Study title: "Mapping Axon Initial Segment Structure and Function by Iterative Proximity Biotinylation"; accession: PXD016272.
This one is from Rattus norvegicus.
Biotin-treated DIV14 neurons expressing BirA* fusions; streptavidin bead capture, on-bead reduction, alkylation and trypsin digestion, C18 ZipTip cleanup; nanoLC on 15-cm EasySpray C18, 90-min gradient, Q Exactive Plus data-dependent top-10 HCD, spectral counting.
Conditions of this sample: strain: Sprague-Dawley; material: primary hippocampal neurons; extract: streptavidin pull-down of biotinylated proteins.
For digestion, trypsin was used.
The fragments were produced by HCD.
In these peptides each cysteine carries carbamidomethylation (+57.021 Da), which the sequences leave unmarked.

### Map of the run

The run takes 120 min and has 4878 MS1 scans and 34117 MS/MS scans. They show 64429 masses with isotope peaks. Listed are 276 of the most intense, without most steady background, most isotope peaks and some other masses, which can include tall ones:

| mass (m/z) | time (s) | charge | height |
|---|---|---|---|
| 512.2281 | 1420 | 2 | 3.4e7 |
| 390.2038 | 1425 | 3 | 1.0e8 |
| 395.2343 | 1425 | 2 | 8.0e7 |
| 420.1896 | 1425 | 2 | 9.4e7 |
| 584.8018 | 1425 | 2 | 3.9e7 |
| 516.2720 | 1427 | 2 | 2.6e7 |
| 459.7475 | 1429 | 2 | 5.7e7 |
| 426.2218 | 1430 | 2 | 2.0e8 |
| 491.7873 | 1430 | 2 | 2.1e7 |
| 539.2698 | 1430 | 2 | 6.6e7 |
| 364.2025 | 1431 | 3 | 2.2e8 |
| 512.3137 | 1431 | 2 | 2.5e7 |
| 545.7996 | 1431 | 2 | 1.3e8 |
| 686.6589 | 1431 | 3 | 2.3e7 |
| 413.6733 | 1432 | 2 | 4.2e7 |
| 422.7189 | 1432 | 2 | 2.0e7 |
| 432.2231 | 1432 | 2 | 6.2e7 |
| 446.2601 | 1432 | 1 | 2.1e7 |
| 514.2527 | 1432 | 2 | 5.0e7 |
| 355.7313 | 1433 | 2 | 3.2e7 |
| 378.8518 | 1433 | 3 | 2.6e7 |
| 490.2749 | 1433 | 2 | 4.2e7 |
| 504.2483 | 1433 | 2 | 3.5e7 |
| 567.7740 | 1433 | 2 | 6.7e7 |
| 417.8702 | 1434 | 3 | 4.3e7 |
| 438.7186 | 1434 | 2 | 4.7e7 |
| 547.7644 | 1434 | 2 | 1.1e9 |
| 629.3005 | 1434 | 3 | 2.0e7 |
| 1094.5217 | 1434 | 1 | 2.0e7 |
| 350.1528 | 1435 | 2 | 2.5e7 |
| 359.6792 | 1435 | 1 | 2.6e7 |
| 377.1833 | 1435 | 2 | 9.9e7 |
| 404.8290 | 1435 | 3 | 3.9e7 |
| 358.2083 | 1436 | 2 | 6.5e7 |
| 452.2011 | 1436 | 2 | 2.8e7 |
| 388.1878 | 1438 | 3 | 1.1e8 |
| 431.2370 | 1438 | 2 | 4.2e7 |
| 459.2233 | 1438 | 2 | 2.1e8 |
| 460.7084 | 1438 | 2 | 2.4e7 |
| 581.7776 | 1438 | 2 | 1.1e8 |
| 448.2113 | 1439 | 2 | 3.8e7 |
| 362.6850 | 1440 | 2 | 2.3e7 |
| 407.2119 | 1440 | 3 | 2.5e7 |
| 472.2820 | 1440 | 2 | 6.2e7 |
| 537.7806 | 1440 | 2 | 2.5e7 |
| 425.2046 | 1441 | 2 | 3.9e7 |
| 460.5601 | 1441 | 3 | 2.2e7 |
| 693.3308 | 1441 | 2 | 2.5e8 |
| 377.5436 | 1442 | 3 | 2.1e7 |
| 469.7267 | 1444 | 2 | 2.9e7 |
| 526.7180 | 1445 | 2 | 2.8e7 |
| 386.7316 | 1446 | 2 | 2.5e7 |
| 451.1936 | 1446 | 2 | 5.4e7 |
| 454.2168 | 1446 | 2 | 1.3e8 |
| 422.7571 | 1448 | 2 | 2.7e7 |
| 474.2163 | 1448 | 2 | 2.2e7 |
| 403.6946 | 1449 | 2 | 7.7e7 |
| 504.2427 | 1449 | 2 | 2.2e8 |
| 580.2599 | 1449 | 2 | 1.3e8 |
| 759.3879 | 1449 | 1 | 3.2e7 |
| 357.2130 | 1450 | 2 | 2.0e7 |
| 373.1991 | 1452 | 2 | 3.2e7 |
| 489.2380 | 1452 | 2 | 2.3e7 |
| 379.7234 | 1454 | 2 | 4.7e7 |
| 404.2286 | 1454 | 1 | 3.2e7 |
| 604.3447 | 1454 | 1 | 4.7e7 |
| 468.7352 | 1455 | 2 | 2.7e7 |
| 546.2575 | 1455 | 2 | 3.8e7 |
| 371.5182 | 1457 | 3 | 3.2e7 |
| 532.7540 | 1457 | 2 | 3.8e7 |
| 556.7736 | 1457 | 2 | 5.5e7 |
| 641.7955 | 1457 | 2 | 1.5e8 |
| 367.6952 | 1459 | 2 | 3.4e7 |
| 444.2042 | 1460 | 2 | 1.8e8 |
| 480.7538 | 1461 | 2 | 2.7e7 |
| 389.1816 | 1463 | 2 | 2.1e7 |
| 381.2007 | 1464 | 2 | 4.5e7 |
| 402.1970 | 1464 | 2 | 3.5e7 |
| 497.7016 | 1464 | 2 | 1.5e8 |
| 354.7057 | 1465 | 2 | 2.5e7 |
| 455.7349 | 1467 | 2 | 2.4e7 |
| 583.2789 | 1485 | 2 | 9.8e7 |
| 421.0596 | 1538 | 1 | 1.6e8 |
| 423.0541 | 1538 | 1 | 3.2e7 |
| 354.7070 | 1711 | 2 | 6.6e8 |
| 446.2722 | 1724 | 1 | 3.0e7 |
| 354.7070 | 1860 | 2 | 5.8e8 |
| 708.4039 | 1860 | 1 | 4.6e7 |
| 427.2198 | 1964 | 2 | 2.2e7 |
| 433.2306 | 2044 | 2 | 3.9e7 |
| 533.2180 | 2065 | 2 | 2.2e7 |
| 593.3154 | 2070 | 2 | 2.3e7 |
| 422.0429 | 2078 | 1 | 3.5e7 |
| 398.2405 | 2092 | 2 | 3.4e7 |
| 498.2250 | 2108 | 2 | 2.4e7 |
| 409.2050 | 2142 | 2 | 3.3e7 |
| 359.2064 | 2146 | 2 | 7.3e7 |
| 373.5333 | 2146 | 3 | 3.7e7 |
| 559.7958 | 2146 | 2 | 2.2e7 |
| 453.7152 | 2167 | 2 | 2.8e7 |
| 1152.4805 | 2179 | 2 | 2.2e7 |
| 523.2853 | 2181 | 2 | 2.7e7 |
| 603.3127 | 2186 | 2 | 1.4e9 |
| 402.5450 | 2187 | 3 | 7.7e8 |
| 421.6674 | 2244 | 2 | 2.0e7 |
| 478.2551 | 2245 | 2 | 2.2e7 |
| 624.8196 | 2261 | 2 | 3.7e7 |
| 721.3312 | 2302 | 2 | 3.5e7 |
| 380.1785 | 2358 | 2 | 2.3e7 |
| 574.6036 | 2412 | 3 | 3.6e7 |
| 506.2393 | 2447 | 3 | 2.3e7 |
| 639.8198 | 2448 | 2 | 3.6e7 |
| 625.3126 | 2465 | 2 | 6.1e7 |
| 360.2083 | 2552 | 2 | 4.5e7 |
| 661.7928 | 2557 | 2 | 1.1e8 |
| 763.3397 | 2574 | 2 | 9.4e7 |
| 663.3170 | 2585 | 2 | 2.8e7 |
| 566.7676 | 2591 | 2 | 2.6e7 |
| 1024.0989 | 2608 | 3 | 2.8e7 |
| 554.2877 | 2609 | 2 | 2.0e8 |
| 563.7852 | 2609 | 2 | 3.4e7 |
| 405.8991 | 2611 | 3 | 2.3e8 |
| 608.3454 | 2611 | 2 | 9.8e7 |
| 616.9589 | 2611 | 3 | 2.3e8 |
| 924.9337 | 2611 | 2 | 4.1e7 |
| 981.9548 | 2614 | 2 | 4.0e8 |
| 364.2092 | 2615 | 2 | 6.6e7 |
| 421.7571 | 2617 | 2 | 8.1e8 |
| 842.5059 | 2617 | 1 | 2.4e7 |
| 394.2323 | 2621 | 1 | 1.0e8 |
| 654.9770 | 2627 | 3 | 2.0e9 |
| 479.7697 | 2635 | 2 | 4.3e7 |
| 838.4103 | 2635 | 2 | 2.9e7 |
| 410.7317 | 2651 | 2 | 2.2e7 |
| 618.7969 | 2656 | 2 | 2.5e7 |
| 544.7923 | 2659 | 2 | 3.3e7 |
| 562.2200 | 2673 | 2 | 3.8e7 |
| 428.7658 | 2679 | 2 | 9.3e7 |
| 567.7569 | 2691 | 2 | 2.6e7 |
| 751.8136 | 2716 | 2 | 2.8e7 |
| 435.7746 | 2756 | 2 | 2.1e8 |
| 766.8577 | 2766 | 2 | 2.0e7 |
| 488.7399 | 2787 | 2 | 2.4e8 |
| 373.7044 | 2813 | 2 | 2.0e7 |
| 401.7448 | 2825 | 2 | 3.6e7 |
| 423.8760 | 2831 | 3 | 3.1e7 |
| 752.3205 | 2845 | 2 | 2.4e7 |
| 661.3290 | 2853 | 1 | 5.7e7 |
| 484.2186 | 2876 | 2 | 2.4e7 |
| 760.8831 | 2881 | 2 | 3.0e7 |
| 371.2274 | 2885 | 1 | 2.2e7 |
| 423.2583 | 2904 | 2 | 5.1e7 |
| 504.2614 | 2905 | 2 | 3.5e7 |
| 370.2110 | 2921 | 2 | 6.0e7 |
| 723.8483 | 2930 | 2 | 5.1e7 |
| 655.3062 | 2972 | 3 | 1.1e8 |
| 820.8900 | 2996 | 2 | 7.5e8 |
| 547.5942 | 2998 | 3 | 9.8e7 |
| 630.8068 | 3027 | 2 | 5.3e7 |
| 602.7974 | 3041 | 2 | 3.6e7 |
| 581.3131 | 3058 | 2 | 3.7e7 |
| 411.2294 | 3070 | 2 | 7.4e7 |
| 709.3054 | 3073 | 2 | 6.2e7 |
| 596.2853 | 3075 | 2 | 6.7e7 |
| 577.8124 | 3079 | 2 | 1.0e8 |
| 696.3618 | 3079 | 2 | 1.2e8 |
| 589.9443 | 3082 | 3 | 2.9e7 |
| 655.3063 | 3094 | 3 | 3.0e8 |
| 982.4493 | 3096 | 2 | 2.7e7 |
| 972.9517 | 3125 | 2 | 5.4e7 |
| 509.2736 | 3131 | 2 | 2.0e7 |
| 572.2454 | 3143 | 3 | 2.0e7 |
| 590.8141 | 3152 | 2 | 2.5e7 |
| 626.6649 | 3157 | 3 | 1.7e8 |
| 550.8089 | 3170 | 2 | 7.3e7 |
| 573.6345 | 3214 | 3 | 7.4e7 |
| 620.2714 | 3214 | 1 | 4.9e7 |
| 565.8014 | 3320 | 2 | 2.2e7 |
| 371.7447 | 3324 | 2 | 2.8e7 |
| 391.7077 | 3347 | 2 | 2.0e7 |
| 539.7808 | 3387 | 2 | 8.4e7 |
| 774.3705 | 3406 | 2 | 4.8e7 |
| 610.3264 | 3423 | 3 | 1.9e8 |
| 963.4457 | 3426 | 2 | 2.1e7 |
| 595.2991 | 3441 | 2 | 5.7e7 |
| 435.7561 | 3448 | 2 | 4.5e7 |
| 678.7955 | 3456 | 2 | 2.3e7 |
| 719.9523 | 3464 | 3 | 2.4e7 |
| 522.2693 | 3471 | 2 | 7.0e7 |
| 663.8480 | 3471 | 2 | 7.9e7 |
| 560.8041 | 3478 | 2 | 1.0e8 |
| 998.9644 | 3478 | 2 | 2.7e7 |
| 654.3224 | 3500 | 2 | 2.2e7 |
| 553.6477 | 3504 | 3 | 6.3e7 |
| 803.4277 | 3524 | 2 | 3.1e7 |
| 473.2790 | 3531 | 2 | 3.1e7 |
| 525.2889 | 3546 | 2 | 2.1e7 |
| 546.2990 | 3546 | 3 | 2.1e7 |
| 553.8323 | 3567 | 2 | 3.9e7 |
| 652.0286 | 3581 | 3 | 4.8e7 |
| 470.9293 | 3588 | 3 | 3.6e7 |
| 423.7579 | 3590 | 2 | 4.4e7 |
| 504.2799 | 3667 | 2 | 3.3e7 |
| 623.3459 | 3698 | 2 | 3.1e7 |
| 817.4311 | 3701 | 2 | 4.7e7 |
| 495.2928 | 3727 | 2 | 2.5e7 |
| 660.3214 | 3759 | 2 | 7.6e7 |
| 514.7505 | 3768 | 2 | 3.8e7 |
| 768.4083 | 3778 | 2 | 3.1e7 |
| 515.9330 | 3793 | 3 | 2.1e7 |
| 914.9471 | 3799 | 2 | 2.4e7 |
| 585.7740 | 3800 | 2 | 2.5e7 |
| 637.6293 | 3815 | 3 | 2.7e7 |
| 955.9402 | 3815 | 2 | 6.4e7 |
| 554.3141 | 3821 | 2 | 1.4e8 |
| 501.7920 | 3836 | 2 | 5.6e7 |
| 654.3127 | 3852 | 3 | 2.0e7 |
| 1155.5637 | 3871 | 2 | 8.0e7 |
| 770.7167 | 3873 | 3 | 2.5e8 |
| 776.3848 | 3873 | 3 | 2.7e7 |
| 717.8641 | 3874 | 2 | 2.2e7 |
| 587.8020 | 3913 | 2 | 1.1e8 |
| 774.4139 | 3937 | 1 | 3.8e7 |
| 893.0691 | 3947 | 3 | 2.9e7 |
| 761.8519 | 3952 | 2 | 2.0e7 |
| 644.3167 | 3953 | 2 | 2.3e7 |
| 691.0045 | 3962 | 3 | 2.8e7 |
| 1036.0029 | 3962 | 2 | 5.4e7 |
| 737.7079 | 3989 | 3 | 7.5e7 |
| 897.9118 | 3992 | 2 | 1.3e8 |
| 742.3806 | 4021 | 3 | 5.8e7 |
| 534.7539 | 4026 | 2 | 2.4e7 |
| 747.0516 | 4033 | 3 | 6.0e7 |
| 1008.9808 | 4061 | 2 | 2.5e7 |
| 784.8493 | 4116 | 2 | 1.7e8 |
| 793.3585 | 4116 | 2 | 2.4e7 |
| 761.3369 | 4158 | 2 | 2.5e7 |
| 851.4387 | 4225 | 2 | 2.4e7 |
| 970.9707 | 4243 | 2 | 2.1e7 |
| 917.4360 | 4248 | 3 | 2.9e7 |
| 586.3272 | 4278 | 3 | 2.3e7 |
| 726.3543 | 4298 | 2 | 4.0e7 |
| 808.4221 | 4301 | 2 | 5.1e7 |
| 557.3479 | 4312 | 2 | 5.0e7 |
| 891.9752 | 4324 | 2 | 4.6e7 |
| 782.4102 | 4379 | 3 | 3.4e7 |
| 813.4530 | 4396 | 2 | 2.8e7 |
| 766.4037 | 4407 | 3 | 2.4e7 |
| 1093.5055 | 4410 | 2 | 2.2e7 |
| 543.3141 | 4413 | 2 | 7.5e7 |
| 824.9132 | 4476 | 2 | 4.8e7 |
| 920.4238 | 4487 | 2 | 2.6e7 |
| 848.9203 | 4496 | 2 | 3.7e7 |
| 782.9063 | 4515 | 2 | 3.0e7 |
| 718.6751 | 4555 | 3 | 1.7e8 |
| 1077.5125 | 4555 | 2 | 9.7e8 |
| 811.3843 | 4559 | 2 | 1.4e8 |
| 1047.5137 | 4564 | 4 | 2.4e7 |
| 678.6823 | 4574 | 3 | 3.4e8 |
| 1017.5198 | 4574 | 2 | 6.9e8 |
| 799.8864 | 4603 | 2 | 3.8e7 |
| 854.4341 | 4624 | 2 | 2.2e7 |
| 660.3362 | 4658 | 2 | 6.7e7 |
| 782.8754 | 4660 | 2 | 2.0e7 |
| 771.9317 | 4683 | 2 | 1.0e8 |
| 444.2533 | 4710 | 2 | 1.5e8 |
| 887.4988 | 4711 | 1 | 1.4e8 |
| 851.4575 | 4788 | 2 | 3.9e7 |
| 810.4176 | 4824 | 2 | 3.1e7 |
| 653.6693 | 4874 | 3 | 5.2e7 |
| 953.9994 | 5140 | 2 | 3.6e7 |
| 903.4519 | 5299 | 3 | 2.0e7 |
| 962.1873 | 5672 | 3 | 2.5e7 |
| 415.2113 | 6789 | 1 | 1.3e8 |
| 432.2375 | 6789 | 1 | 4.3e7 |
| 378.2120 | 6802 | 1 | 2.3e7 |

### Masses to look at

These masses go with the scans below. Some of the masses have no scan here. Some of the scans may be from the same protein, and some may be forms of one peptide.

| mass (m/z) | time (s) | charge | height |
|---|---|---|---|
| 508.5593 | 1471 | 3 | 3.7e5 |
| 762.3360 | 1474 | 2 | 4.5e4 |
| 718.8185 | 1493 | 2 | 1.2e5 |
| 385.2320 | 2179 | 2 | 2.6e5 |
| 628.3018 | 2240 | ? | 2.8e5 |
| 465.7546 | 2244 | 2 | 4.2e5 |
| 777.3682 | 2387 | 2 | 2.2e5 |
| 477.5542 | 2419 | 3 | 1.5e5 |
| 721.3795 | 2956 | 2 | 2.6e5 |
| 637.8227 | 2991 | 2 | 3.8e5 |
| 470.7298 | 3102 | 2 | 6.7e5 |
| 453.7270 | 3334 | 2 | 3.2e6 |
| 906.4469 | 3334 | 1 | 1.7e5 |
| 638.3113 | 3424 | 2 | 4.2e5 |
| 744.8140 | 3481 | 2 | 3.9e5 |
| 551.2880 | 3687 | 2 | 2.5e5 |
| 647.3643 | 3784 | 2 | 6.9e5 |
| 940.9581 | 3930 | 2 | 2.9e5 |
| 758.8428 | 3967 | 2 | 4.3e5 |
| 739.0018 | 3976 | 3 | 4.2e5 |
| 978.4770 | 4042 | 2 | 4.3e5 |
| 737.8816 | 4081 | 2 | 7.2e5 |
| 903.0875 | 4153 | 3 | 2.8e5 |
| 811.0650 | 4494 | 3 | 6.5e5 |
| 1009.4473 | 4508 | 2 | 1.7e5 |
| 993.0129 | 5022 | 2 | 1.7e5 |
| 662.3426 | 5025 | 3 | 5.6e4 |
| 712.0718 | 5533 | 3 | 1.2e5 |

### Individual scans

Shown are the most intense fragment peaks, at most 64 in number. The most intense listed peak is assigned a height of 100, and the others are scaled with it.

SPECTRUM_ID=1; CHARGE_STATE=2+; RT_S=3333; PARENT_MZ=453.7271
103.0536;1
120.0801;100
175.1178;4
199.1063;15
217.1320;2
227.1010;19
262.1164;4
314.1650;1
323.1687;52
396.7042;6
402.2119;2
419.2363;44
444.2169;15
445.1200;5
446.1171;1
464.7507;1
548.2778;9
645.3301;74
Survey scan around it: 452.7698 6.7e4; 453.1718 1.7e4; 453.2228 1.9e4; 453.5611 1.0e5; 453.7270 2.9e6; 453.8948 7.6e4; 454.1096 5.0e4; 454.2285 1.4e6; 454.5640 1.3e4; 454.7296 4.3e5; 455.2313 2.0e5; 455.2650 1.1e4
Candidate sequences:
  NFPEFPR - 0.99
Annotation: y1 at 175.1178; y3 at 419.2363; y4 at 548.2778; y5 at 645.3301; y5(2+) at 323.1687; y6(2+) at 396.7042; b2 at 262.1164; y3-NH3 at 402.2119; y5-H2O(2+) at 314.1650; internal PE-CO at 199.1063; internal PE at 227.1010; imm. F at 120.0801

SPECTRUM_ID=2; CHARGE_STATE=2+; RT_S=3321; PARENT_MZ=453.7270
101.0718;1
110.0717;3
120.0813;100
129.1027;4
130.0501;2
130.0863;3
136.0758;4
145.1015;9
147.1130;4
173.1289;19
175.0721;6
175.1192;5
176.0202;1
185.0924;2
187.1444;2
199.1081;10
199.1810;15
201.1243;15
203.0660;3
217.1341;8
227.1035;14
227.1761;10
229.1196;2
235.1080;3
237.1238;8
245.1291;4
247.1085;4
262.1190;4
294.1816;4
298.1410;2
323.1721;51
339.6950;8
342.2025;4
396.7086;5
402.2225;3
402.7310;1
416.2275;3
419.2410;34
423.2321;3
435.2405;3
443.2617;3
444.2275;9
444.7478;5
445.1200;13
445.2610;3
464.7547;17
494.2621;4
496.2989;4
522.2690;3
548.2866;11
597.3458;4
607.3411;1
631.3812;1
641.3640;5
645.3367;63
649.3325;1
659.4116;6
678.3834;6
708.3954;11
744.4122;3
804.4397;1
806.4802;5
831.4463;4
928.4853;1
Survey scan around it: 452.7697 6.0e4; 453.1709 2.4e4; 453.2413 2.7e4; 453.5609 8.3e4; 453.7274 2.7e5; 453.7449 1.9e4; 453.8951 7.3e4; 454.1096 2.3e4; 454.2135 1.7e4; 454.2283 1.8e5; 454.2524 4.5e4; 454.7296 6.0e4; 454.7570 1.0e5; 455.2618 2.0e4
Same precursor as scan 1 and at about the same time. Shared peaks include that scan's b2, y1, y3, y4, y5, y5(2+) and y6(2+).
Candidate sequences:
  NFPEFPR - 0.99
Annotation: y1 at 175.1192; y3 at 419.2410; y4 at 548.2866; y5 at 645.3367; y5(2+) at 323.1721; y6(2+) at 396.7086; b2 at 262.1190; internal PE-CO at 199.1081; internal FP-CO at 217.1341; internal PE at 227.1035; internal FP at 245.1291; imm. F at 120.0813

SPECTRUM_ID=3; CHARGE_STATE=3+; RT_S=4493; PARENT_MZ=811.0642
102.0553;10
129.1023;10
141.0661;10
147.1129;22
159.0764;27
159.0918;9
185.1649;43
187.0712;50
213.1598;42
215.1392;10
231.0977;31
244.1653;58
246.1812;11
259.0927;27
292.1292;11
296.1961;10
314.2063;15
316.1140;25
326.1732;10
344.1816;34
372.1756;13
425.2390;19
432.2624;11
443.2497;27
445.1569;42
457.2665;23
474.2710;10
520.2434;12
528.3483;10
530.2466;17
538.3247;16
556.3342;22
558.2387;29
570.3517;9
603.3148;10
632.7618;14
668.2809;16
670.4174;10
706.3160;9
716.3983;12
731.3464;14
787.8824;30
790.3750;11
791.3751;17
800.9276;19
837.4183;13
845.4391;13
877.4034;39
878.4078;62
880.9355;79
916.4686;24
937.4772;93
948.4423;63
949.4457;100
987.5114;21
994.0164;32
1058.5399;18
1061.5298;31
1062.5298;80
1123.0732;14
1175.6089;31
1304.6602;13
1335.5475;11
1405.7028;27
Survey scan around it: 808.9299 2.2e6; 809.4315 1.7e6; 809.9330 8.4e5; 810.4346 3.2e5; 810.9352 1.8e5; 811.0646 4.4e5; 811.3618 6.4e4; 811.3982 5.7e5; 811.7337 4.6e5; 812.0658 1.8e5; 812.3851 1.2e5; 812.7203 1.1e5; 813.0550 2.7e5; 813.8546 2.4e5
Candidate sequences:
  GEEEIISVLDYSHCSLQQVPK - 0.99
Annotation: y1 at 147.1129; y2 at 244.1653; y12(2+) at 731.3464; y13(2+) at 787.8824; y14(2+) at 837.4183; y15(2+) at 880.9355; y16(2+) at 937.4772; y17(2+) at 994.0164; y18(2+) at 1058.5399; b2 at 187.0712; b3 at 316.1140; b4 at 445.1569; b5 at 558.2387; y1-H2O at 129.1023; a2 at 159.0764; a5 at 530.2466; internal IIS-H2O at 296.1961; internal IIS at 314.2063; internal EEI at 372.1756; internal EIIS at 443.2497; imm. E at 102.0553

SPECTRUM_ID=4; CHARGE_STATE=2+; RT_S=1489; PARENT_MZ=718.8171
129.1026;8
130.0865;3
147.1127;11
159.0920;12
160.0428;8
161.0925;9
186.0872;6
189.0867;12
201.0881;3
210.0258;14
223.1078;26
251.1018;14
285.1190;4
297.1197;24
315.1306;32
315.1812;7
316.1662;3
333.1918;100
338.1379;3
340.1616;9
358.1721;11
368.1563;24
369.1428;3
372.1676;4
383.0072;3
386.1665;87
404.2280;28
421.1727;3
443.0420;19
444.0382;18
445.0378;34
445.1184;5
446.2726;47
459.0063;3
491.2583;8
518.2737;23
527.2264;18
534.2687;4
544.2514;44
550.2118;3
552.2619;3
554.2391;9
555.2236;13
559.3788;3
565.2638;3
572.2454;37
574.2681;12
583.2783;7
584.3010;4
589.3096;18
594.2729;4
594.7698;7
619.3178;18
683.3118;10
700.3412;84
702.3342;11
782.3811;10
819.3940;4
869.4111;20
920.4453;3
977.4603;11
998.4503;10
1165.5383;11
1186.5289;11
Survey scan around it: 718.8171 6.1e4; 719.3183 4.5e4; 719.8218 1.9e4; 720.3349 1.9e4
Candidate sequences:
  SYSTESYGASQTR - 0.99
Annotation: y3 at 404.2280; y4 at 491.2583; y6 at 619.3178; y7 at 782.3811; y8 at 869.4111; y9 at 998.4503; y11 at 1186.5289; b2 at 251.1018; b3 at 338.1379; b4-H2O at 421.1727; b5-H2O at 550.2118; a2 at 223.1078

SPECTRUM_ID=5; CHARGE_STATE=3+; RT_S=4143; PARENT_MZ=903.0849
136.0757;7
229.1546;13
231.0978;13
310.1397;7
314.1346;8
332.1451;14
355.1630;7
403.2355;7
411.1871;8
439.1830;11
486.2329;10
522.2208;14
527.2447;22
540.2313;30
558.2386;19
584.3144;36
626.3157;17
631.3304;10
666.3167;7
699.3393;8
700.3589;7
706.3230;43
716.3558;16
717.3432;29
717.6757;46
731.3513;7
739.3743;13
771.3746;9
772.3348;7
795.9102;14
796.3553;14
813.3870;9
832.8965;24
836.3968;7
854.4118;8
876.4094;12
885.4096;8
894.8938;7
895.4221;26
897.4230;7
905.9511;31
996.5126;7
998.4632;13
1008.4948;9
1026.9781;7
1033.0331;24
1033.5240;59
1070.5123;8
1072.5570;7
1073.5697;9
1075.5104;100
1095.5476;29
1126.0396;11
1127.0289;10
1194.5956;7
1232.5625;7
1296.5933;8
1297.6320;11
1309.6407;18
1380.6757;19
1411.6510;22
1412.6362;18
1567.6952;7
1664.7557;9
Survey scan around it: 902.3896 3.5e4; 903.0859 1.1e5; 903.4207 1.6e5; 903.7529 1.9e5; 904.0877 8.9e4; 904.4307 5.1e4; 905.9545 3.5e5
Candidate sequences:
  EPTETPGPFSPGVPWEYHDPTPNR - 0.90
Annotation: y5 at 584.3144; y6 at 699.3393; y7 at 836.3968; y11 at 1411.6510; y11(2+) at 706.3230; y14 at 1664.7557; y14(2+) at 832.8965; y15(2+) at 876.4094; y17(2+) at 998.4632; y18(2+) at 1026.9781; y19(2+) at 1075.5104; y20(2+) at 1126.0396; b5 at 558.2386; b13 at 1296.5933; y22-NH3(2+) at 1232.5625; b3-H2O at 310.1397; b4-H2O at 439.1830; b5-H2O at 540.2313; parent-NH3(3+) at 897.4230; internal DPT at 314.1346; internal TET at 332.1451; internal DPTP at 411.1871; internal PGPFS at 486.2329; imm. Y at 136.0757

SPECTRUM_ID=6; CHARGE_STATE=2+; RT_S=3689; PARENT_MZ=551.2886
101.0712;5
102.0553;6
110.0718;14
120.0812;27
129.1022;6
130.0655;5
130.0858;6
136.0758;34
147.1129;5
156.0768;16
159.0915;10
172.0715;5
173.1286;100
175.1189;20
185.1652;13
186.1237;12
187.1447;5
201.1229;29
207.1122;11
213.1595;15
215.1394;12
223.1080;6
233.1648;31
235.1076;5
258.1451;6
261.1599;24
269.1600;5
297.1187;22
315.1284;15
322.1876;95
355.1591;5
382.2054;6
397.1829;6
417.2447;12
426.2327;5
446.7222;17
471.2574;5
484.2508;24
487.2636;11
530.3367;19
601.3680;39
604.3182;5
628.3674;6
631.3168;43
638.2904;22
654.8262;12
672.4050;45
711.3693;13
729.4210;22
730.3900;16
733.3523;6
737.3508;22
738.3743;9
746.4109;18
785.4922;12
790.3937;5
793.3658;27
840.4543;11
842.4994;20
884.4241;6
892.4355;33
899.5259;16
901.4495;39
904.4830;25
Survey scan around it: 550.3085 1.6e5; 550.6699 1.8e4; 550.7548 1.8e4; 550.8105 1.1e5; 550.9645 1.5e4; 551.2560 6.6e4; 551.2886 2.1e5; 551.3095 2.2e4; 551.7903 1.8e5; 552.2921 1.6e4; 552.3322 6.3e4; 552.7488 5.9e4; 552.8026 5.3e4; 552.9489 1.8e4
Candidate sequences:
  SLGNVFSQIH - 0.99
Annotation: y1 at 156.0768; y2 at 269.1600; y4 at 484.2508; y5 at 631.3168; y6 at 730.3900; y8 at 901.4495; b2 at 201.1229; b3 at 258.1451; b5 at 471.2574; y8-NH3 at 884.4241; b4-NH3 at 355.1591; a2 at 173.1286; imm. Q at 101.0712; imm. H at 110.0718; imm. F at 120.0812

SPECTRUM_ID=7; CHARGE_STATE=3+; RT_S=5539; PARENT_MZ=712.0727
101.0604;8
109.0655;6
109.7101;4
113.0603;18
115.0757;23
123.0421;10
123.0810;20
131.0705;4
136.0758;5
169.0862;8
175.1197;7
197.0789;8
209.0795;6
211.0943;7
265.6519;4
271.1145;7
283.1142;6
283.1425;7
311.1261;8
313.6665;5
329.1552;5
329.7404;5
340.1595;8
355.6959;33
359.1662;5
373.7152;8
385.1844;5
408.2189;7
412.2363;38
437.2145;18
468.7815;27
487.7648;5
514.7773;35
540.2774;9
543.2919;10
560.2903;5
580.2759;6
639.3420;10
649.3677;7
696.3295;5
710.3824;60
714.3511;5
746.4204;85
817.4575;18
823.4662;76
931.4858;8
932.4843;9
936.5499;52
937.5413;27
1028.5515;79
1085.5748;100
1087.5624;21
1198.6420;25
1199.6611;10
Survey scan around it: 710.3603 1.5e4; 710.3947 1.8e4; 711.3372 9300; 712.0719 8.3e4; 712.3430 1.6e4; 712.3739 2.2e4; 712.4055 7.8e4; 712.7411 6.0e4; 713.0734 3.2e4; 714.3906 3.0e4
Candidate sequences:
  PTGGVGAVALLIGPNAPVIFDR - 0.99
Annotation: y1 at 175.1197; y3 at 437.2145; y5 at 649.3677; y6 at 746.4204; y6(2+) at 373.7152; y7 at 817.4575; y9 at 1028.5515; y9(2+) at 514.7773; y10 at 1085.5748; y10(2+) at 543.2919; b7 at 540.2774; b8 at 639.3420; b9 at 710.3824; b10 at 823.4662; b11 at 936.5499; internal PNA at 283.1425; internal GPNA at 340.1595

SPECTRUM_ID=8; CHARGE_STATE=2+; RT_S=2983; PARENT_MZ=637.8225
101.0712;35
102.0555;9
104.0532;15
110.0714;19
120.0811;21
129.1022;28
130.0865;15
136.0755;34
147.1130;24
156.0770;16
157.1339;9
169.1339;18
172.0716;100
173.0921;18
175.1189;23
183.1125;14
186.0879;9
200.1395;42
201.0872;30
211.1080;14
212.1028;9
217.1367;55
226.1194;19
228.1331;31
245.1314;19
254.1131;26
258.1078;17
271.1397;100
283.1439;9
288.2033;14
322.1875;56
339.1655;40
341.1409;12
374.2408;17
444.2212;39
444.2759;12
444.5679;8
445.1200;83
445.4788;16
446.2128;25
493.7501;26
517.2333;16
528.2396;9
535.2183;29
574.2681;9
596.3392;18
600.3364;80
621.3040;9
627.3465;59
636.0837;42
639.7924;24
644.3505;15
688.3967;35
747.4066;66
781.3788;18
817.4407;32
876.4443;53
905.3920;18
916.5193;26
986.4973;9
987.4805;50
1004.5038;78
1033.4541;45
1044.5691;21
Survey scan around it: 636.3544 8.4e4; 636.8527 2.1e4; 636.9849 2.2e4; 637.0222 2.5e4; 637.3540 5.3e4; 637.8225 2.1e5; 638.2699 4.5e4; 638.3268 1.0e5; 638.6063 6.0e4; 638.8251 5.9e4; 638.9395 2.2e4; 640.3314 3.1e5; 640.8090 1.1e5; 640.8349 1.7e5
Candidate sequences:
  NGVQEFPENIK - 0.99
Annotation: y1 at 147.1130; y3 at 374.2408; y5 at 600.3364; y6 at 747.4066; y7 at 876.4443; y8 at 1004.5038; b2 at 172.0716; b3 at 271.1397; b5 at 528.2396; y1-H2O at 129.1022; y1-NH3 at 130.0865; y8-H2O at 986.4973; y8-NH3 at 987.4805; y8-H2O(2+) at 493.7501; b3-NH3 at 254.1131; imm. Q at 101.0712; imm. E at 102.0555; imm. F at 120.0811

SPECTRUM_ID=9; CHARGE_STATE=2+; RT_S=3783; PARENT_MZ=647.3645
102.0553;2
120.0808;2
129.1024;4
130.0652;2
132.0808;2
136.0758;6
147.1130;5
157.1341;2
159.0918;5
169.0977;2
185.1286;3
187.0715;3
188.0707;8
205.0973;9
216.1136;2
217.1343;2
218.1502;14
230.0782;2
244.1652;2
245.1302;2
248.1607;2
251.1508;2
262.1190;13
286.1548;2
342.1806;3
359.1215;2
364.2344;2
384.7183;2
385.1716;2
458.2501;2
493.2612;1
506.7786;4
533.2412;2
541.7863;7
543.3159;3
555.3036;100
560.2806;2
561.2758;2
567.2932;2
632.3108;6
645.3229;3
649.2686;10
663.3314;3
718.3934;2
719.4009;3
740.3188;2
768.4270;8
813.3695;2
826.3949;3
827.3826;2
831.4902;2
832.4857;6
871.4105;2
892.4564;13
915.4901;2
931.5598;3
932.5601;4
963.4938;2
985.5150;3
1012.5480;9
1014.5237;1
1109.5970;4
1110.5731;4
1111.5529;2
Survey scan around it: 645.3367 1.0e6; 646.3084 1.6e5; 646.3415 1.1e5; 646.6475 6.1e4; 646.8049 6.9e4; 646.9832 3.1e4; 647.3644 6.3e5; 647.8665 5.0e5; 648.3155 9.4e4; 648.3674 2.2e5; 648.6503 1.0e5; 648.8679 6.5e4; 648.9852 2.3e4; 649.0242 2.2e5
Candidate sequences:
  IAPPFPQPLDAK - 0.99
Annotation: y1 at 147.1130; y2 at 218.1502; y5 at 543.3159; y7 at 768.4270; y7(2+) at 384.7183; y8 at 915.4901; y8(2+) at 458.2501; y9 at 1012.5480; y9(2+) at 506.7786; y10 at 1109.5970; y10(2+) at 555.3036; b2 at 185.1286; y1-H2O at 129.1024; a2 at 157.1341; internal AP at 169.0977; internal DA at 187.0715; internal PF-CO at 217.1343; internal PF at 245.1302; internal PPF at 342.1806; internal PPFPQ at 567.2932; imm. F at 120.0808

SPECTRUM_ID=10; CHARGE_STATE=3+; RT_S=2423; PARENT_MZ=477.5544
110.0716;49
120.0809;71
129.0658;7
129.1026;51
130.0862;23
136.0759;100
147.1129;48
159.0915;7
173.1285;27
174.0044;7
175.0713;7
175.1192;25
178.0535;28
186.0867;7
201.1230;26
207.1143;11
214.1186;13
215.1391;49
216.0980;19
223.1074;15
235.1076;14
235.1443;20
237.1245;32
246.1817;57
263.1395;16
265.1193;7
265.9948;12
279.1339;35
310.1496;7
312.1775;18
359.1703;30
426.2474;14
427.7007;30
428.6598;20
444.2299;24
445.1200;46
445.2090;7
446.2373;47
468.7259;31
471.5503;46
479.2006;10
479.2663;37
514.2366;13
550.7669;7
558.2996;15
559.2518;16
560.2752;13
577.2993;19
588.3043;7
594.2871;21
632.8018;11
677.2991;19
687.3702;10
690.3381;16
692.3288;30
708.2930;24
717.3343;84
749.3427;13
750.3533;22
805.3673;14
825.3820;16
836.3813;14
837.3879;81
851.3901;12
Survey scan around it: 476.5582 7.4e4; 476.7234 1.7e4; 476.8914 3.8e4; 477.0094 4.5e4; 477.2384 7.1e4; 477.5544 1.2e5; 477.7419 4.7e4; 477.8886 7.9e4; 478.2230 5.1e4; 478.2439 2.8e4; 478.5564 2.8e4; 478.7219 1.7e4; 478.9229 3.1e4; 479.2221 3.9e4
Candidate sequences:
  QDSFVHPANEMR - 0.90
Annotation: y1 at 175.1192; y6 at 717.3343; y6(2+) at 359.1703; y7(2+) at 427.7007; y9(2+) at 550.7669; y10(2+) at 594.2871; y7-H2O at 836.3813; y8-NH3(2+) at 468.7259; b5-H2O at 559.2518; a2 at 216.0980; parent-H2O(3+) at 471.5503; imm. H at 110.0716; imm. F at 120.0809

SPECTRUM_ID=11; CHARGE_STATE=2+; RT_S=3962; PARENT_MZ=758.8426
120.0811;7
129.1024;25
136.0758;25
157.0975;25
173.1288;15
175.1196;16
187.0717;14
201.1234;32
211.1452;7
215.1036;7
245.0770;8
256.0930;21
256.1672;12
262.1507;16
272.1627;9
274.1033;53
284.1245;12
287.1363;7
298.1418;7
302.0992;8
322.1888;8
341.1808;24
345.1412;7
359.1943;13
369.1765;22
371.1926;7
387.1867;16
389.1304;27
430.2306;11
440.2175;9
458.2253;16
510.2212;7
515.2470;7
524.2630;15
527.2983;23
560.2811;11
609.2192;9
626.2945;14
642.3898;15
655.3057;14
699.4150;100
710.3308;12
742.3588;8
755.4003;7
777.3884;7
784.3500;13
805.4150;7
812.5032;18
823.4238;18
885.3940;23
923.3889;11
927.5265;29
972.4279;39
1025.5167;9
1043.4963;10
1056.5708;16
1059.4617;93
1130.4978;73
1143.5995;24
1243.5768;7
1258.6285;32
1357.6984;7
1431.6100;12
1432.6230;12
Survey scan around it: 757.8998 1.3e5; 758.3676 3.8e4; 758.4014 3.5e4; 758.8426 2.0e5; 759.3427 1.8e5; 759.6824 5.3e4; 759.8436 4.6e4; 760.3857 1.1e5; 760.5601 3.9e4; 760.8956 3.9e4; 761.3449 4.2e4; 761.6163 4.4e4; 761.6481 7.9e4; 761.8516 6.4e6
Candidate sequences:
  ADSLASSTEMAMFR - 0.99
Annotation: y1 at 175.1196; y2 at 322.1888; y4 at 524.2630; y5 at 655.3057; y6 at 784.3500; y7 at 885.3940; y8 at 972.4279; y9 at 1059.4617; y10 at 1130.4978; y11 at 1243.5768; b2 at 187.0717; b3 at 274.1033; b4 at 387.1867; b5 at 458.2253; b3-H2O at 256.0930; b4-H2O at 369.1765; b5-H2O at 440.2175; a4 at 359.1943; a5 at 430.2306; internal SLA at 272.1627; imm. F at 120.0811

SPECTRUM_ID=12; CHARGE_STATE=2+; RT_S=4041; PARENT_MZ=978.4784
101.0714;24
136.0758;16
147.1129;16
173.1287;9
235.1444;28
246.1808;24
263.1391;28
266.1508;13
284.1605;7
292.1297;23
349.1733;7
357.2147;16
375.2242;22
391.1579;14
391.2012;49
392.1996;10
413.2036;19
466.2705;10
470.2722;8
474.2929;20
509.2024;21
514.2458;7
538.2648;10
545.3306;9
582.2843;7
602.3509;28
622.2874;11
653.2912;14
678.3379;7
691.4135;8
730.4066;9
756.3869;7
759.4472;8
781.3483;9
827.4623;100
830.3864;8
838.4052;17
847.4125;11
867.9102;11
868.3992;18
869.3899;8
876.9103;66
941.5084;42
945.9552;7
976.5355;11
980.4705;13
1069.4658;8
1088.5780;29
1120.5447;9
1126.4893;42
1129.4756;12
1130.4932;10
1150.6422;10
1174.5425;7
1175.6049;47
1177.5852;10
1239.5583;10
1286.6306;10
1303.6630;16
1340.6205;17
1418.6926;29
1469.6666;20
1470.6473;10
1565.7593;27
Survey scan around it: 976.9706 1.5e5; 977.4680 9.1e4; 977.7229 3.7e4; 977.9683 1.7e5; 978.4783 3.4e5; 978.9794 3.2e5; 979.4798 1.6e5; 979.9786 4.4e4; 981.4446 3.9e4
Candidate sequences:
  VYQFDQSFNPQGAVEVK - 0.99
Annotation: y1 at 147.1129; y2 at 246.1808; y3 at 375.2242; y4 at 474.2929; y5 at 545.3306; y6 at 602.3509; y7 at 730.4066; y8 at 827.4623; y9 at 941.5084; y10 at 1088.5780; y11 at 1175.6049; y12 at 1303.6630; y13 at 1418.6926; y14 at 1565.7593; y15(2+) at 847.4125; b2 at 263.1391; b3 at 391.2012; b4 at 538.2648; b5 at 653.2912; b6 at 781.3483; y3-H2O at 357.2147; y12-NH3 at 1286.6306; y15-H2O(2+) at 838.4052; a2 at 235.1444; internal YQ at 292.1297; internal PQGAVE at 582.2843; imm. Q at 101.0714; imm. Y at 136.0758

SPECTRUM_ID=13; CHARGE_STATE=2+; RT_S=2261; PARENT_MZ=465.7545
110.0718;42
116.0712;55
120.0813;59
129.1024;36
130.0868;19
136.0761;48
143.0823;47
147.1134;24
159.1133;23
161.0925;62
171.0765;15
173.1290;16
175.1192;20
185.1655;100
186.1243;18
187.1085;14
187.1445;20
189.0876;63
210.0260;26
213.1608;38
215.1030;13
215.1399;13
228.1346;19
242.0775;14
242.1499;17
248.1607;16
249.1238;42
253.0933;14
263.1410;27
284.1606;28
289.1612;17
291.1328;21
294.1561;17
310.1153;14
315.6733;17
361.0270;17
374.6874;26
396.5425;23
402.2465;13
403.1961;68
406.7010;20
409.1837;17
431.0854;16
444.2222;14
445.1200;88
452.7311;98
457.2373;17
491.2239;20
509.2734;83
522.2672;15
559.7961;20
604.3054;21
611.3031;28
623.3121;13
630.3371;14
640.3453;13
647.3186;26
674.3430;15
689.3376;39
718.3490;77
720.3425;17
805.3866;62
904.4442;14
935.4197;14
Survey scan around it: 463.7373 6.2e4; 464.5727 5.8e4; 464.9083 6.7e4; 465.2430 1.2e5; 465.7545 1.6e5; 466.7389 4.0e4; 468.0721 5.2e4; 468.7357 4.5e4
Candidate sequences:
  VLNLSDNR - 0.80
  VINLSDNR - 0.15
Annotation for the first candidate: y1 at 175.1192; y2 at 289.1612; y4 at 491.2239; y5 at 604.3054; y6 at 718.3490; b2 at 213.1608; a2 at 185.1655; parent-NH3(2+) at 457.2373

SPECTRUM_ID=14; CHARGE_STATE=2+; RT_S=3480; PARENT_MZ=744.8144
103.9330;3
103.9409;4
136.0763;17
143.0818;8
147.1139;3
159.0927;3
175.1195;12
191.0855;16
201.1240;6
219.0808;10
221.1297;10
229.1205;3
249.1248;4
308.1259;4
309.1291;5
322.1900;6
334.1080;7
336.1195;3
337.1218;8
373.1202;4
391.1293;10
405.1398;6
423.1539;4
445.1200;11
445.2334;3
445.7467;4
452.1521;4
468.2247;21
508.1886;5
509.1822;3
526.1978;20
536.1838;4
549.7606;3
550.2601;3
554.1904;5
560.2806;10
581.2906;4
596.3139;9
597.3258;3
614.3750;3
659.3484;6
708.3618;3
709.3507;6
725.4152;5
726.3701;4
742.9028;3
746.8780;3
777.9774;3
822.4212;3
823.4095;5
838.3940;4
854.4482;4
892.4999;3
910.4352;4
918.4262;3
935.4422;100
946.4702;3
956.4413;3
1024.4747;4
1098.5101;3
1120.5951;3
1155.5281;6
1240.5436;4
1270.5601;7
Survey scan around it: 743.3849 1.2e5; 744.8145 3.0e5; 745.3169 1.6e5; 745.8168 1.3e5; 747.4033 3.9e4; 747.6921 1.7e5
Candidate sequences:
  SMDGYPEQFCVR - 0.99
Annotation: y1 at 175.1195; y4 at 581.2906; y5 at 709.3507; y6 at 838.3940; y7 at 935.4422; y7(2+) at 468.2247; y8 at 1098.5101; y8(2+) at 549.7606; y9 at 1155.5281; y10 at 1270.5601; b2 at 219.0808; b3 at 334.1080; b4 at 391.1293; b5 at 554.1904; y7-NH3 at 918.4262; b4-H2O at 373.1202; b5-H2O at 536.1838; a2 at 191.0855; a5 at 526.1978; internal DGY at 336.1195; imm. Y at 136.0763; y8(2+) M+1 at 550.2601

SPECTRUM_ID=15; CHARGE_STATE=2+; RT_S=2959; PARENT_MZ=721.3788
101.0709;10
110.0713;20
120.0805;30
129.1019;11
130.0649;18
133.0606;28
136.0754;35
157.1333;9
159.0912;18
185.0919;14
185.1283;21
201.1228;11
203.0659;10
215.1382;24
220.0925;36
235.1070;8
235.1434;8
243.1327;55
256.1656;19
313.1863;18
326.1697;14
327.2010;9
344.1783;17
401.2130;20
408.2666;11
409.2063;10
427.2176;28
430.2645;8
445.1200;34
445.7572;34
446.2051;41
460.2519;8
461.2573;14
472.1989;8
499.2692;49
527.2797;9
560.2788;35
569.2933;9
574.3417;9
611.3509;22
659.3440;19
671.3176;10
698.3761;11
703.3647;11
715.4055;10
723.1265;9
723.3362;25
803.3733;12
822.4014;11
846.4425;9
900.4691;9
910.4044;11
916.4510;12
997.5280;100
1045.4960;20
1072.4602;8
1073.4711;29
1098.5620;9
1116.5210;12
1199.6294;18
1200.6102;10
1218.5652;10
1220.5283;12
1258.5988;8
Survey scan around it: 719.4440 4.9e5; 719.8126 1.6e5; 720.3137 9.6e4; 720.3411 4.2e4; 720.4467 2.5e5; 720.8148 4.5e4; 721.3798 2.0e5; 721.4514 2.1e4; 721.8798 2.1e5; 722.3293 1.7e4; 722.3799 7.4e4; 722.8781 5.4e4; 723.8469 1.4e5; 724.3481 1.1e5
Candidate sequences:
  LETTPTTSPLPER - 0.99
Annotation: y3 at 401.2130; y5 at 611.3509; y6 at 698.3761; y8 at 900.4691; y9 at 997.5280; y9(2+) at 499.2692; y10 at 1098.5620; y11 at 1199.6294; b2 at 243.1327; b3 at 344.1783; b3-H2O at 326.1697; b4-H2O at 427.2176; a2 at 215.1382

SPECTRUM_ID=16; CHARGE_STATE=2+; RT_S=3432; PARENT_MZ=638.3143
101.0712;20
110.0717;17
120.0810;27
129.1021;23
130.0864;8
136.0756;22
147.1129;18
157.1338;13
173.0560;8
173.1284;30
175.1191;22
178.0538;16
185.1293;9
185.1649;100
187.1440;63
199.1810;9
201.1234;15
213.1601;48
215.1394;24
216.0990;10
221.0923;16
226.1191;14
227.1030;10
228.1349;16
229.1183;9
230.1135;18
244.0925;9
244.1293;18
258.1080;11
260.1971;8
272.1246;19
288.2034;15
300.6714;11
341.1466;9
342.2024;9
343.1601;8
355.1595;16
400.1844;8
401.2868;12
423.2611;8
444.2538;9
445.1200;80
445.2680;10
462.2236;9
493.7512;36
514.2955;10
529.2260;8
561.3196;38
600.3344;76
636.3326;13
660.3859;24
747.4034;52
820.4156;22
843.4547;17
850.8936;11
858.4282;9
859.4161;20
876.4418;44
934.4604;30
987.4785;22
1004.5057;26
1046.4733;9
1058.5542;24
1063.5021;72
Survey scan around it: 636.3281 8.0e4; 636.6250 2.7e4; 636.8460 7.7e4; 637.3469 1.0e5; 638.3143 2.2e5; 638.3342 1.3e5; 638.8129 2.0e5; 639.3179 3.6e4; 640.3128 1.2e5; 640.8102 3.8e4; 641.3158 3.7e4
Relative to scan 8, this peptide measures about 0.98 Da heavier. Shared peaks include scan 8's y1, y5, y6, y7 and y8. Moved by the same mass: that scan's b2 to 173.0560, b3 to 272.1246, b5 to 529.2260.
Candidate sequences:
  N[Deamidated]GVQEFPENIK - 0.98
Annotation: y1 at 147.1129; y2 at 260.1971; y5 at 600.3344; y5(2+) at 300.6714; y6 at 747.4034; y7 at 876.4418; y8 at 1004.5057; b2 at 173.0560; b3 at 272.1246; b4 at 400.1844; b5 at 529.2260; y1-H2O at 129.1021; y1-NH3 at 130.0864; y7-H2O at 858.4282; y7-NH3 at 859.4161; y8-NH3 at 987.4785; y8-H2O(2+) at 493.7512; a3 at 244.1293; internal PEN at 341.1466; imm. Q at 101.0712; imm. F at 120.0810

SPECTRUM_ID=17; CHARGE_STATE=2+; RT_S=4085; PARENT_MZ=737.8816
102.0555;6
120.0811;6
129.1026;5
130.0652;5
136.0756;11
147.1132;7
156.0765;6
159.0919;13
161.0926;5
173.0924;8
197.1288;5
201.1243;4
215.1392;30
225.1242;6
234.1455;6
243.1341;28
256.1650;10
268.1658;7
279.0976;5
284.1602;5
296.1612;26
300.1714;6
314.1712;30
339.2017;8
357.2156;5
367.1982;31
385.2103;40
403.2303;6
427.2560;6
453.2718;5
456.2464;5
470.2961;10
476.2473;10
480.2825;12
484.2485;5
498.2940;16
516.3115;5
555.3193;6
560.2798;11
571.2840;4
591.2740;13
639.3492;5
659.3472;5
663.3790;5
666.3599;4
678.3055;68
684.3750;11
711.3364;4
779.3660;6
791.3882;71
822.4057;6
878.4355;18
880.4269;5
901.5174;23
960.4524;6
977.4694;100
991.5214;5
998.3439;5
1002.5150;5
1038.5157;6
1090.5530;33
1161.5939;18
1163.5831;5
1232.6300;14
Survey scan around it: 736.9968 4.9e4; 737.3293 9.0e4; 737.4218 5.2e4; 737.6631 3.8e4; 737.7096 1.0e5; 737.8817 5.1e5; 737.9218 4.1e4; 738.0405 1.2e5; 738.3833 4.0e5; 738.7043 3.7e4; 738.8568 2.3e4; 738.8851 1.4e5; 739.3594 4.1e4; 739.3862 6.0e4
Candidate sequences:
  ELAALWLSDNQSK - 0.99
Annotation: y1 at 147.1132; y2 at 234.1455; y4 at 476.2473; y5 at 591.2740; y6 at 678.3055; y7 at 791.3882; y8 at 977.4694; y9 at 1090.5530; y10 at 1161.5939; y11 at 1232.6300; b2 at 243.1341; b3 at 314.1712; b4 at 385.2103; b5 at 498.2940; b6 at 684.3750; y1-H2O at 129.1026; y8-NH3 at 960.4524; b2-H2O at 225.1242; b3-H2O at 296.1612; b4-H2O at 367.1982; b5-H2O at 480.2825; b6-H2O at 666.3599; a1 at 102.0555; a2 at 215.1392; a4 at 357.2156; a5 at 470.2961; internal LS at 201.1243; internal LAA at 256.1650; internal LW at 300.1714; imm. W at 159.0919

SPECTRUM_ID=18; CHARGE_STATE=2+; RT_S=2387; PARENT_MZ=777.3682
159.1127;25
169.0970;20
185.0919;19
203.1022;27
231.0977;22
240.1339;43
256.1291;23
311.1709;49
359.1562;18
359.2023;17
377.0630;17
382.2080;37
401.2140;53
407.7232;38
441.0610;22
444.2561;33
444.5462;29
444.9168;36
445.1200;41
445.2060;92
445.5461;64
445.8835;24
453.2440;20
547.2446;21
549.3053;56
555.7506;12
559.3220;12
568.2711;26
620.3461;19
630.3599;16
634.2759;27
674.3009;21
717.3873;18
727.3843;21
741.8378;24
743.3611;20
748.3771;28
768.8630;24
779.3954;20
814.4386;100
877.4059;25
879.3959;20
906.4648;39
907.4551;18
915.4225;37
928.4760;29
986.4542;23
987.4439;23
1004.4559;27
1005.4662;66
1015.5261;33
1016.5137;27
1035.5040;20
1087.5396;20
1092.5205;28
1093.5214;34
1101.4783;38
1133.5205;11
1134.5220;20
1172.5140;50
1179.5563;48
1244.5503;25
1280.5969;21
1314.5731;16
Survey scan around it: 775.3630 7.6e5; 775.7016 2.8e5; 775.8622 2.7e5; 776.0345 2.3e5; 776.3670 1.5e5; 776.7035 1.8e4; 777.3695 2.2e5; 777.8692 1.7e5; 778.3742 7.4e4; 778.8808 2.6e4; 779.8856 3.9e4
Candidate sequences:
  APAAAADAGDVQDPER - 0.90
Annotation: y3 at 401.2140; y6 at 743.3611; y8 at 915.4225; y9 at 986.4542; y10 at 1101.4783; y11 at 1172.5140; y15(2+) at 741.8378; b2 at 169.0970; b3 at 240.1339; b4 at 311.1709; b5 at 382.2080; b6 at 453.2440; b7 at 568.2711
Likely also present: TTATSGESAQAPSAFK (2+, m/z 777.38): b2 at 203.1022; y5 at 549.3053; y9 at 906.4648; y10 at 1035.5040; y12 at 1179.5563

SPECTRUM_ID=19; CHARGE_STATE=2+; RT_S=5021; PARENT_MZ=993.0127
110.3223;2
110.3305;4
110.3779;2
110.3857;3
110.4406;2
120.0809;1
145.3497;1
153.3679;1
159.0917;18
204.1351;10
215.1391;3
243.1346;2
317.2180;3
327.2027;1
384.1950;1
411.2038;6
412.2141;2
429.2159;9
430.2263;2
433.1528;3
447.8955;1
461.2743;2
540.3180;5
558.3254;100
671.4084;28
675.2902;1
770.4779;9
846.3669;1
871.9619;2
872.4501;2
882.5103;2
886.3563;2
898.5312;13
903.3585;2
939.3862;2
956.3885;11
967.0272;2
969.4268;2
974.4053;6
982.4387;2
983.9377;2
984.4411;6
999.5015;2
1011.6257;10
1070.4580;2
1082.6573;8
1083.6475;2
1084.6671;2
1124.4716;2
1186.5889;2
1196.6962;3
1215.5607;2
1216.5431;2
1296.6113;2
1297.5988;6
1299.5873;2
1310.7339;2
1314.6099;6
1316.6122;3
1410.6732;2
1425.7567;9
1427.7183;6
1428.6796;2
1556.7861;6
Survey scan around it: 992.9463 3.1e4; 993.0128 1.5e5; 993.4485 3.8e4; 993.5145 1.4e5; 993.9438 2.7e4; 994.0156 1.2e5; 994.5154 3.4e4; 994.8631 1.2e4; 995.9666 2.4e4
Candidate sequences:
  ELWMDNNALQVLPGSIGK - 0.99
Annotation: y2 at 204.1351; y3 at 317.2180; y5 at 461.2743; y6 at 558.3254; y7 at 671.4084; y8 at 770.4779; y9 at 898.5312; y10 at 1011.6257; y11 at 1082.6573; y12 at 1196.6962; y13 at 1310.7339; y14 at 1425.7567; y15 at 1556.7861; y16(2+) at 871.9619; b2 at 243.1346; b3 at 429.2159; b5 at 675.2902; b7 at 903.3585; b8 at 974.4053; b10 at 1215.5607; b11 at 1314.6099; b12 at 1427.7183; y6-H2O at 540.3180; b3-H2O at 411.2038; b7-NH3 at 886.3563; b8-H2O at 956.3885; b9-NH3 at 1070.4580; b11-H2O at 1296.6113; b11-NH3 at 1297.5988; b12-NH3 at 1410.6732; a2 at 215.1391; internal WMD at 433.1528; imm. W at 159.0917

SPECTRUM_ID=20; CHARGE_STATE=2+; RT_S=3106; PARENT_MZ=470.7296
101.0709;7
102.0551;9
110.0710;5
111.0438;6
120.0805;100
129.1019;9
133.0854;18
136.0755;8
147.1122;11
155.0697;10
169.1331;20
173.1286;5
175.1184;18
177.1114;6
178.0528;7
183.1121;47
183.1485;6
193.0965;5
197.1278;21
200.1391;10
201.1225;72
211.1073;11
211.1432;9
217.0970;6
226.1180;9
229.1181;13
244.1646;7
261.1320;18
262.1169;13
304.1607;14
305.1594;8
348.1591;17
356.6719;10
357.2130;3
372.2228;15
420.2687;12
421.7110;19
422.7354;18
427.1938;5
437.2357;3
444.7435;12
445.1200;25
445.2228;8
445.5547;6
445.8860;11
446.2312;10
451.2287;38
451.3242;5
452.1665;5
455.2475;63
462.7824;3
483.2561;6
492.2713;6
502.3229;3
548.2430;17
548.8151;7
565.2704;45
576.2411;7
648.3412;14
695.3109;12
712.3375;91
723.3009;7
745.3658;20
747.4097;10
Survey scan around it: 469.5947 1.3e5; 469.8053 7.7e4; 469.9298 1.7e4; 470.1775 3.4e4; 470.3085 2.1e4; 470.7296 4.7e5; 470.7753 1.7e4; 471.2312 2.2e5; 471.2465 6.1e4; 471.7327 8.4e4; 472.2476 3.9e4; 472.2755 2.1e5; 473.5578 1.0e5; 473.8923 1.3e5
Candidate sequences:
  EVFNFER - 0.99
Annotation: y1 at 175.1184; y2 at 304.1607; y3 at 451.2287; y4 at 565.2704; y5 at 712.3375; y5(2+) at 356.6719; b2 at 229.1181; y4-NH3 at 548.2430; y5-NH3 at 695.3109; y5-NH3(2+) at 348.1591; b2-H2O at 211.1073; a1 at 102.0551; a2 at 201.1225; internal FN at 262.1169; imm. F at 120.0805

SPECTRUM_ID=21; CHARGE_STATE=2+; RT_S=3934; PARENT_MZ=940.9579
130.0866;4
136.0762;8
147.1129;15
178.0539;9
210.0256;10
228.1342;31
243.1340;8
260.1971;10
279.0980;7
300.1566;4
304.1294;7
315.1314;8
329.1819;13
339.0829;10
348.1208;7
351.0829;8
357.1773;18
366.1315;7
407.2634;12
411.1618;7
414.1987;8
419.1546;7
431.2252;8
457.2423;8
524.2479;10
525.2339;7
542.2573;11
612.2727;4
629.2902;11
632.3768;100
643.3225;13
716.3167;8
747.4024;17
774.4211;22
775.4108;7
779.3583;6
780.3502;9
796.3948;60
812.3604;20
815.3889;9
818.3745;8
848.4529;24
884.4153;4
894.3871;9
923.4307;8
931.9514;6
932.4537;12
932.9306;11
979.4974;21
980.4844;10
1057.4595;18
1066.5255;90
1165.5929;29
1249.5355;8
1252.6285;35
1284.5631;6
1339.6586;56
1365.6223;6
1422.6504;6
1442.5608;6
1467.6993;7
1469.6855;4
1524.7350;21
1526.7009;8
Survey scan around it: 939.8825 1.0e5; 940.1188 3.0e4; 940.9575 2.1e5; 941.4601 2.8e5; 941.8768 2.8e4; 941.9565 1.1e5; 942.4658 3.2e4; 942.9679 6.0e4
Candidate sequences:
  GGLEGQSSVSMTDPQFLK - 0.99
Annotation: y1 at 147.1129; y2 at 260.1971; y3 at 407.2634; y5 at 632.3768; y6 at 747.4024; y7 at 848.4529; y8 at 979.4974; y9 at 1066.5255; y10 at 1165.5929; y11 at 1252.6285; y12 at 1339.6586; y14 at 1524.7350; b3 at 228.1342; b4 at 357.1773; b5 at 414.1987; b6 at 542.2573; b7 at 629.2902; b8 at 716.3167; b9 at 815.3889; b13 at 1249.5355; y1-NH3 at 130.0866; b6-H2O at 524.2479; b6-NH3 at 525.2339; b10-H2O at 884.4153; a4 at 329.1819; parent-H2O(2+) at 931.9514; internal LE at 243.1340; internal GLE at 300.1566; internal EGQ at 315.1314; internal MTD at 348.1208; parent-H2O(2+) M+1 at 932.4537

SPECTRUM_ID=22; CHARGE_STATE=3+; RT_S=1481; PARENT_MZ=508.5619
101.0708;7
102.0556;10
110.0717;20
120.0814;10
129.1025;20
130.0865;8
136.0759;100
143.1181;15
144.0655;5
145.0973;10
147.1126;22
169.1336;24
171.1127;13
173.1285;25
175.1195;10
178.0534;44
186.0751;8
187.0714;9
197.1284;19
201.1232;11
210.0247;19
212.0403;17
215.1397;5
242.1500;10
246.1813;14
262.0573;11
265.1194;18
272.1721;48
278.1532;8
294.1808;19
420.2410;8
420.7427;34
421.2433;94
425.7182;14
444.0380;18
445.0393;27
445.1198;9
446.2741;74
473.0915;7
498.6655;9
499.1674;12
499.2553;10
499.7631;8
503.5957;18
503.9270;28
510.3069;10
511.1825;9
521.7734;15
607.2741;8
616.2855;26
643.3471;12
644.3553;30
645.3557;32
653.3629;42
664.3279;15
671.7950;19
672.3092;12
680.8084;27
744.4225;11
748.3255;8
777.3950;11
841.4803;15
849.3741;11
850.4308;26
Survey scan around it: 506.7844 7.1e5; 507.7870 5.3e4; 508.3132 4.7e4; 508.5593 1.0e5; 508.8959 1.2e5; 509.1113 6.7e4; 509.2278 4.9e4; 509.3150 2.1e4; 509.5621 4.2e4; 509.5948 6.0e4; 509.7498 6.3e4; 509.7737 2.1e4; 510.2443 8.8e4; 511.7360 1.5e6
Candidate sequences:
  YEDEHPSYQEVK - 0.90
Annotation: y1 at 147.1126; y2 at 246.1813; y7 at 850.4308; y7(2+) at 425.7182; y10(2+) at 616.2855; y11(2+) at 680.8084; y1-H2O at 129.1025; y1-NH3 at 130.0865; y10-H2O(2+) at 607.2741; y11-H2O(2+) at 671.7950; a2 at 265.1194; internal EDEH at 511.1825; imm. Q at 101.0708; imm. E at 102.0556; imm. H at 110.0717; imm. Y at 136.0759

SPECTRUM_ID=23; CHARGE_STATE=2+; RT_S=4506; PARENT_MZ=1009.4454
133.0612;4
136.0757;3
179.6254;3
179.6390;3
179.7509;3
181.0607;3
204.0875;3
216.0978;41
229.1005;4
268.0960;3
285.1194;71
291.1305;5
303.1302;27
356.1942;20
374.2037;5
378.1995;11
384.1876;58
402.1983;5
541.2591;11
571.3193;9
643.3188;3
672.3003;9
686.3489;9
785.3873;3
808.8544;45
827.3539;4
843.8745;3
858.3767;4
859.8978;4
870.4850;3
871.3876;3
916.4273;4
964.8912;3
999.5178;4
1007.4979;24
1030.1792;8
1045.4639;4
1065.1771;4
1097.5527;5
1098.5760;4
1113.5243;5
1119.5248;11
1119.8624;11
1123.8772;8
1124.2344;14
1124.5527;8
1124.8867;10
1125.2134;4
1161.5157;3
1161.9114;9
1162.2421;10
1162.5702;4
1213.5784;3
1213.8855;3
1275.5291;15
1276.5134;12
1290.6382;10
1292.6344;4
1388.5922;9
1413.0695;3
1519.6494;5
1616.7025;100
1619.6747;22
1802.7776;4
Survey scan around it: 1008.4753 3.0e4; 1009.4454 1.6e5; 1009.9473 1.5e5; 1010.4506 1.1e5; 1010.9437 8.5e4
Candidate sequences:
  SQSVPMLDDEMLMYGSSK - 0.99
Annotation: y4 at 378.1995; y5 at 541.2591; y6 at 672.3003; y7 at 785.3873; y8 at 916.4273; y9 at 1045.4639; y11 at 1275.5291; y12 at 1388.5922; y13 at 1519.6494; y14 at 1616.7025; y14(2+) at 808.8544; y15(2+) at 858.3767; b2 at 216.0978; b3 at 303.1302; b4 at 402.1983; b3-H2O at 285.1194; b4-H2O at 384.1876; a4 at 374.2037; internal PM at 229.1005; imm. Y at 136.0757

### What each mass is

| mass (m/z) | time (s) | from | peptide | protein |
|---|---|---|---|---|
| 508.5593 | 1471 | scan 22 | YEDEHPSYQEVK | Lrrc7 |
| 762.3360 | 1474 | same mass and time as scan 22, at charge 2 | YEDEHPSYQEVK | Lrrc7 |
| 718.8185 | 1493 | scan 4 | SYSTESYGASQTR | Lrrc7 |
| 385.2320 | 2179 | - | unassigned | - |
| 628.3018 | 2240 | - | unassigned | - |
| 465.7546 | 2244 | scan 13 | VLNLSDNR (I or L uncertain) | Lrrc7 |
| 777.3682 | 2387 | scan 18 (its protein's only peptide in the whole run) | APAAAADAGDVQDPER | C19h1orf198 (rests on one peptide) |
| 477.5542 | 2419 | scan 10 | QDSFVHPANEMR | a variant or close relative of Lrrc7 |
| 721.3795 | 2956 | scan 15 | LETTPTTSPLPER | Lrrc7 |
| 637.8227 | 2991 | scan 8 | NGVQEFPENIK | Lrrc7 |
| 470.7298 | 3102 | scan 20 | EVFNFER | Lrrc7 |
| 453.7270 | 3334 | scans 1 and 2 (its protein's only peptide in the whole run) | NFPEFPR | Rad51ap2 (rests on one peptide) |
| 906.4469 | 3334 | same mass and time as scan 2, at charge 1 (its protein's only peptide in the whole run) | NFPEFPR | Rad51ap2 (rests on one peptide) |
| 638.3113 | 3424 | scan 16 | N[Deamidated]GVQEFPENIK | Lrrc7 |
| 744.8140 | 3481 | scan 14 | SMDGYPEQFCVR | Lrrc7 |
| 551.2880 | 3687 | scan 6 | SLGNVFSQIH | Lrrc7 |
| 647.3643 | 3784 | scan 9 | IAPPFPQPLDAK | Lrrc7 |
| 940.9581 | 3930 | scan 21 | GGLEGQSSVSMTDPQFLK | Lrrc7 |
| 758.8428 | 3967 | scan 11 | ADSLASSTEMAMFR | Lrrc7 |
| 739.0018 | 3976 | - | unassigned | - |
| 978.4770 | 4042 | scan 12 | VYQFDQSFNPQGAVEVK | Lrrc7 |
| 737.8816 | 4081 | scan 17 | ELAALWLSDNQSK | Lrrc7 |
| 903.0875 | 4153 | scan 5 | EPTETPGPFSPGVPWEYHDPTPNR | Lrrc7 |
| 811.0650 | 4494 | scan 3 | GEEEIISVLDYSHCSLQQVPK | Lrrc7 |
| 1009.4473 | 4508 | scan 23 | SQSVPMLDDEMLMYGSSK | Lrrc7 |
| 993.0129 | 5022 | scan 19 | ELWMDNNALQVLPGSIGK | Lrrc7 |
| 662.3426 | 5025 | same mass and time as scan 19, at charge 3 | ELWMDNNALQVLPGSIGK | Lrrc7 |
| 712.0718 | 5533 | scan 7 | PTGGVGAVALLIGPNAPVIFDR | Hmgcs1 |

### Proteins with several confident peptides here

- Scans 3, 4, 5, 6, 8, 9, 10, 11, 12, 13, 14, 15, 16, 17, 19, 20, 21, 22 and 23: 18 peptides of Leucine-rich repeat-containing protein 7 (Lrrc7, P70587) or of its close relatives.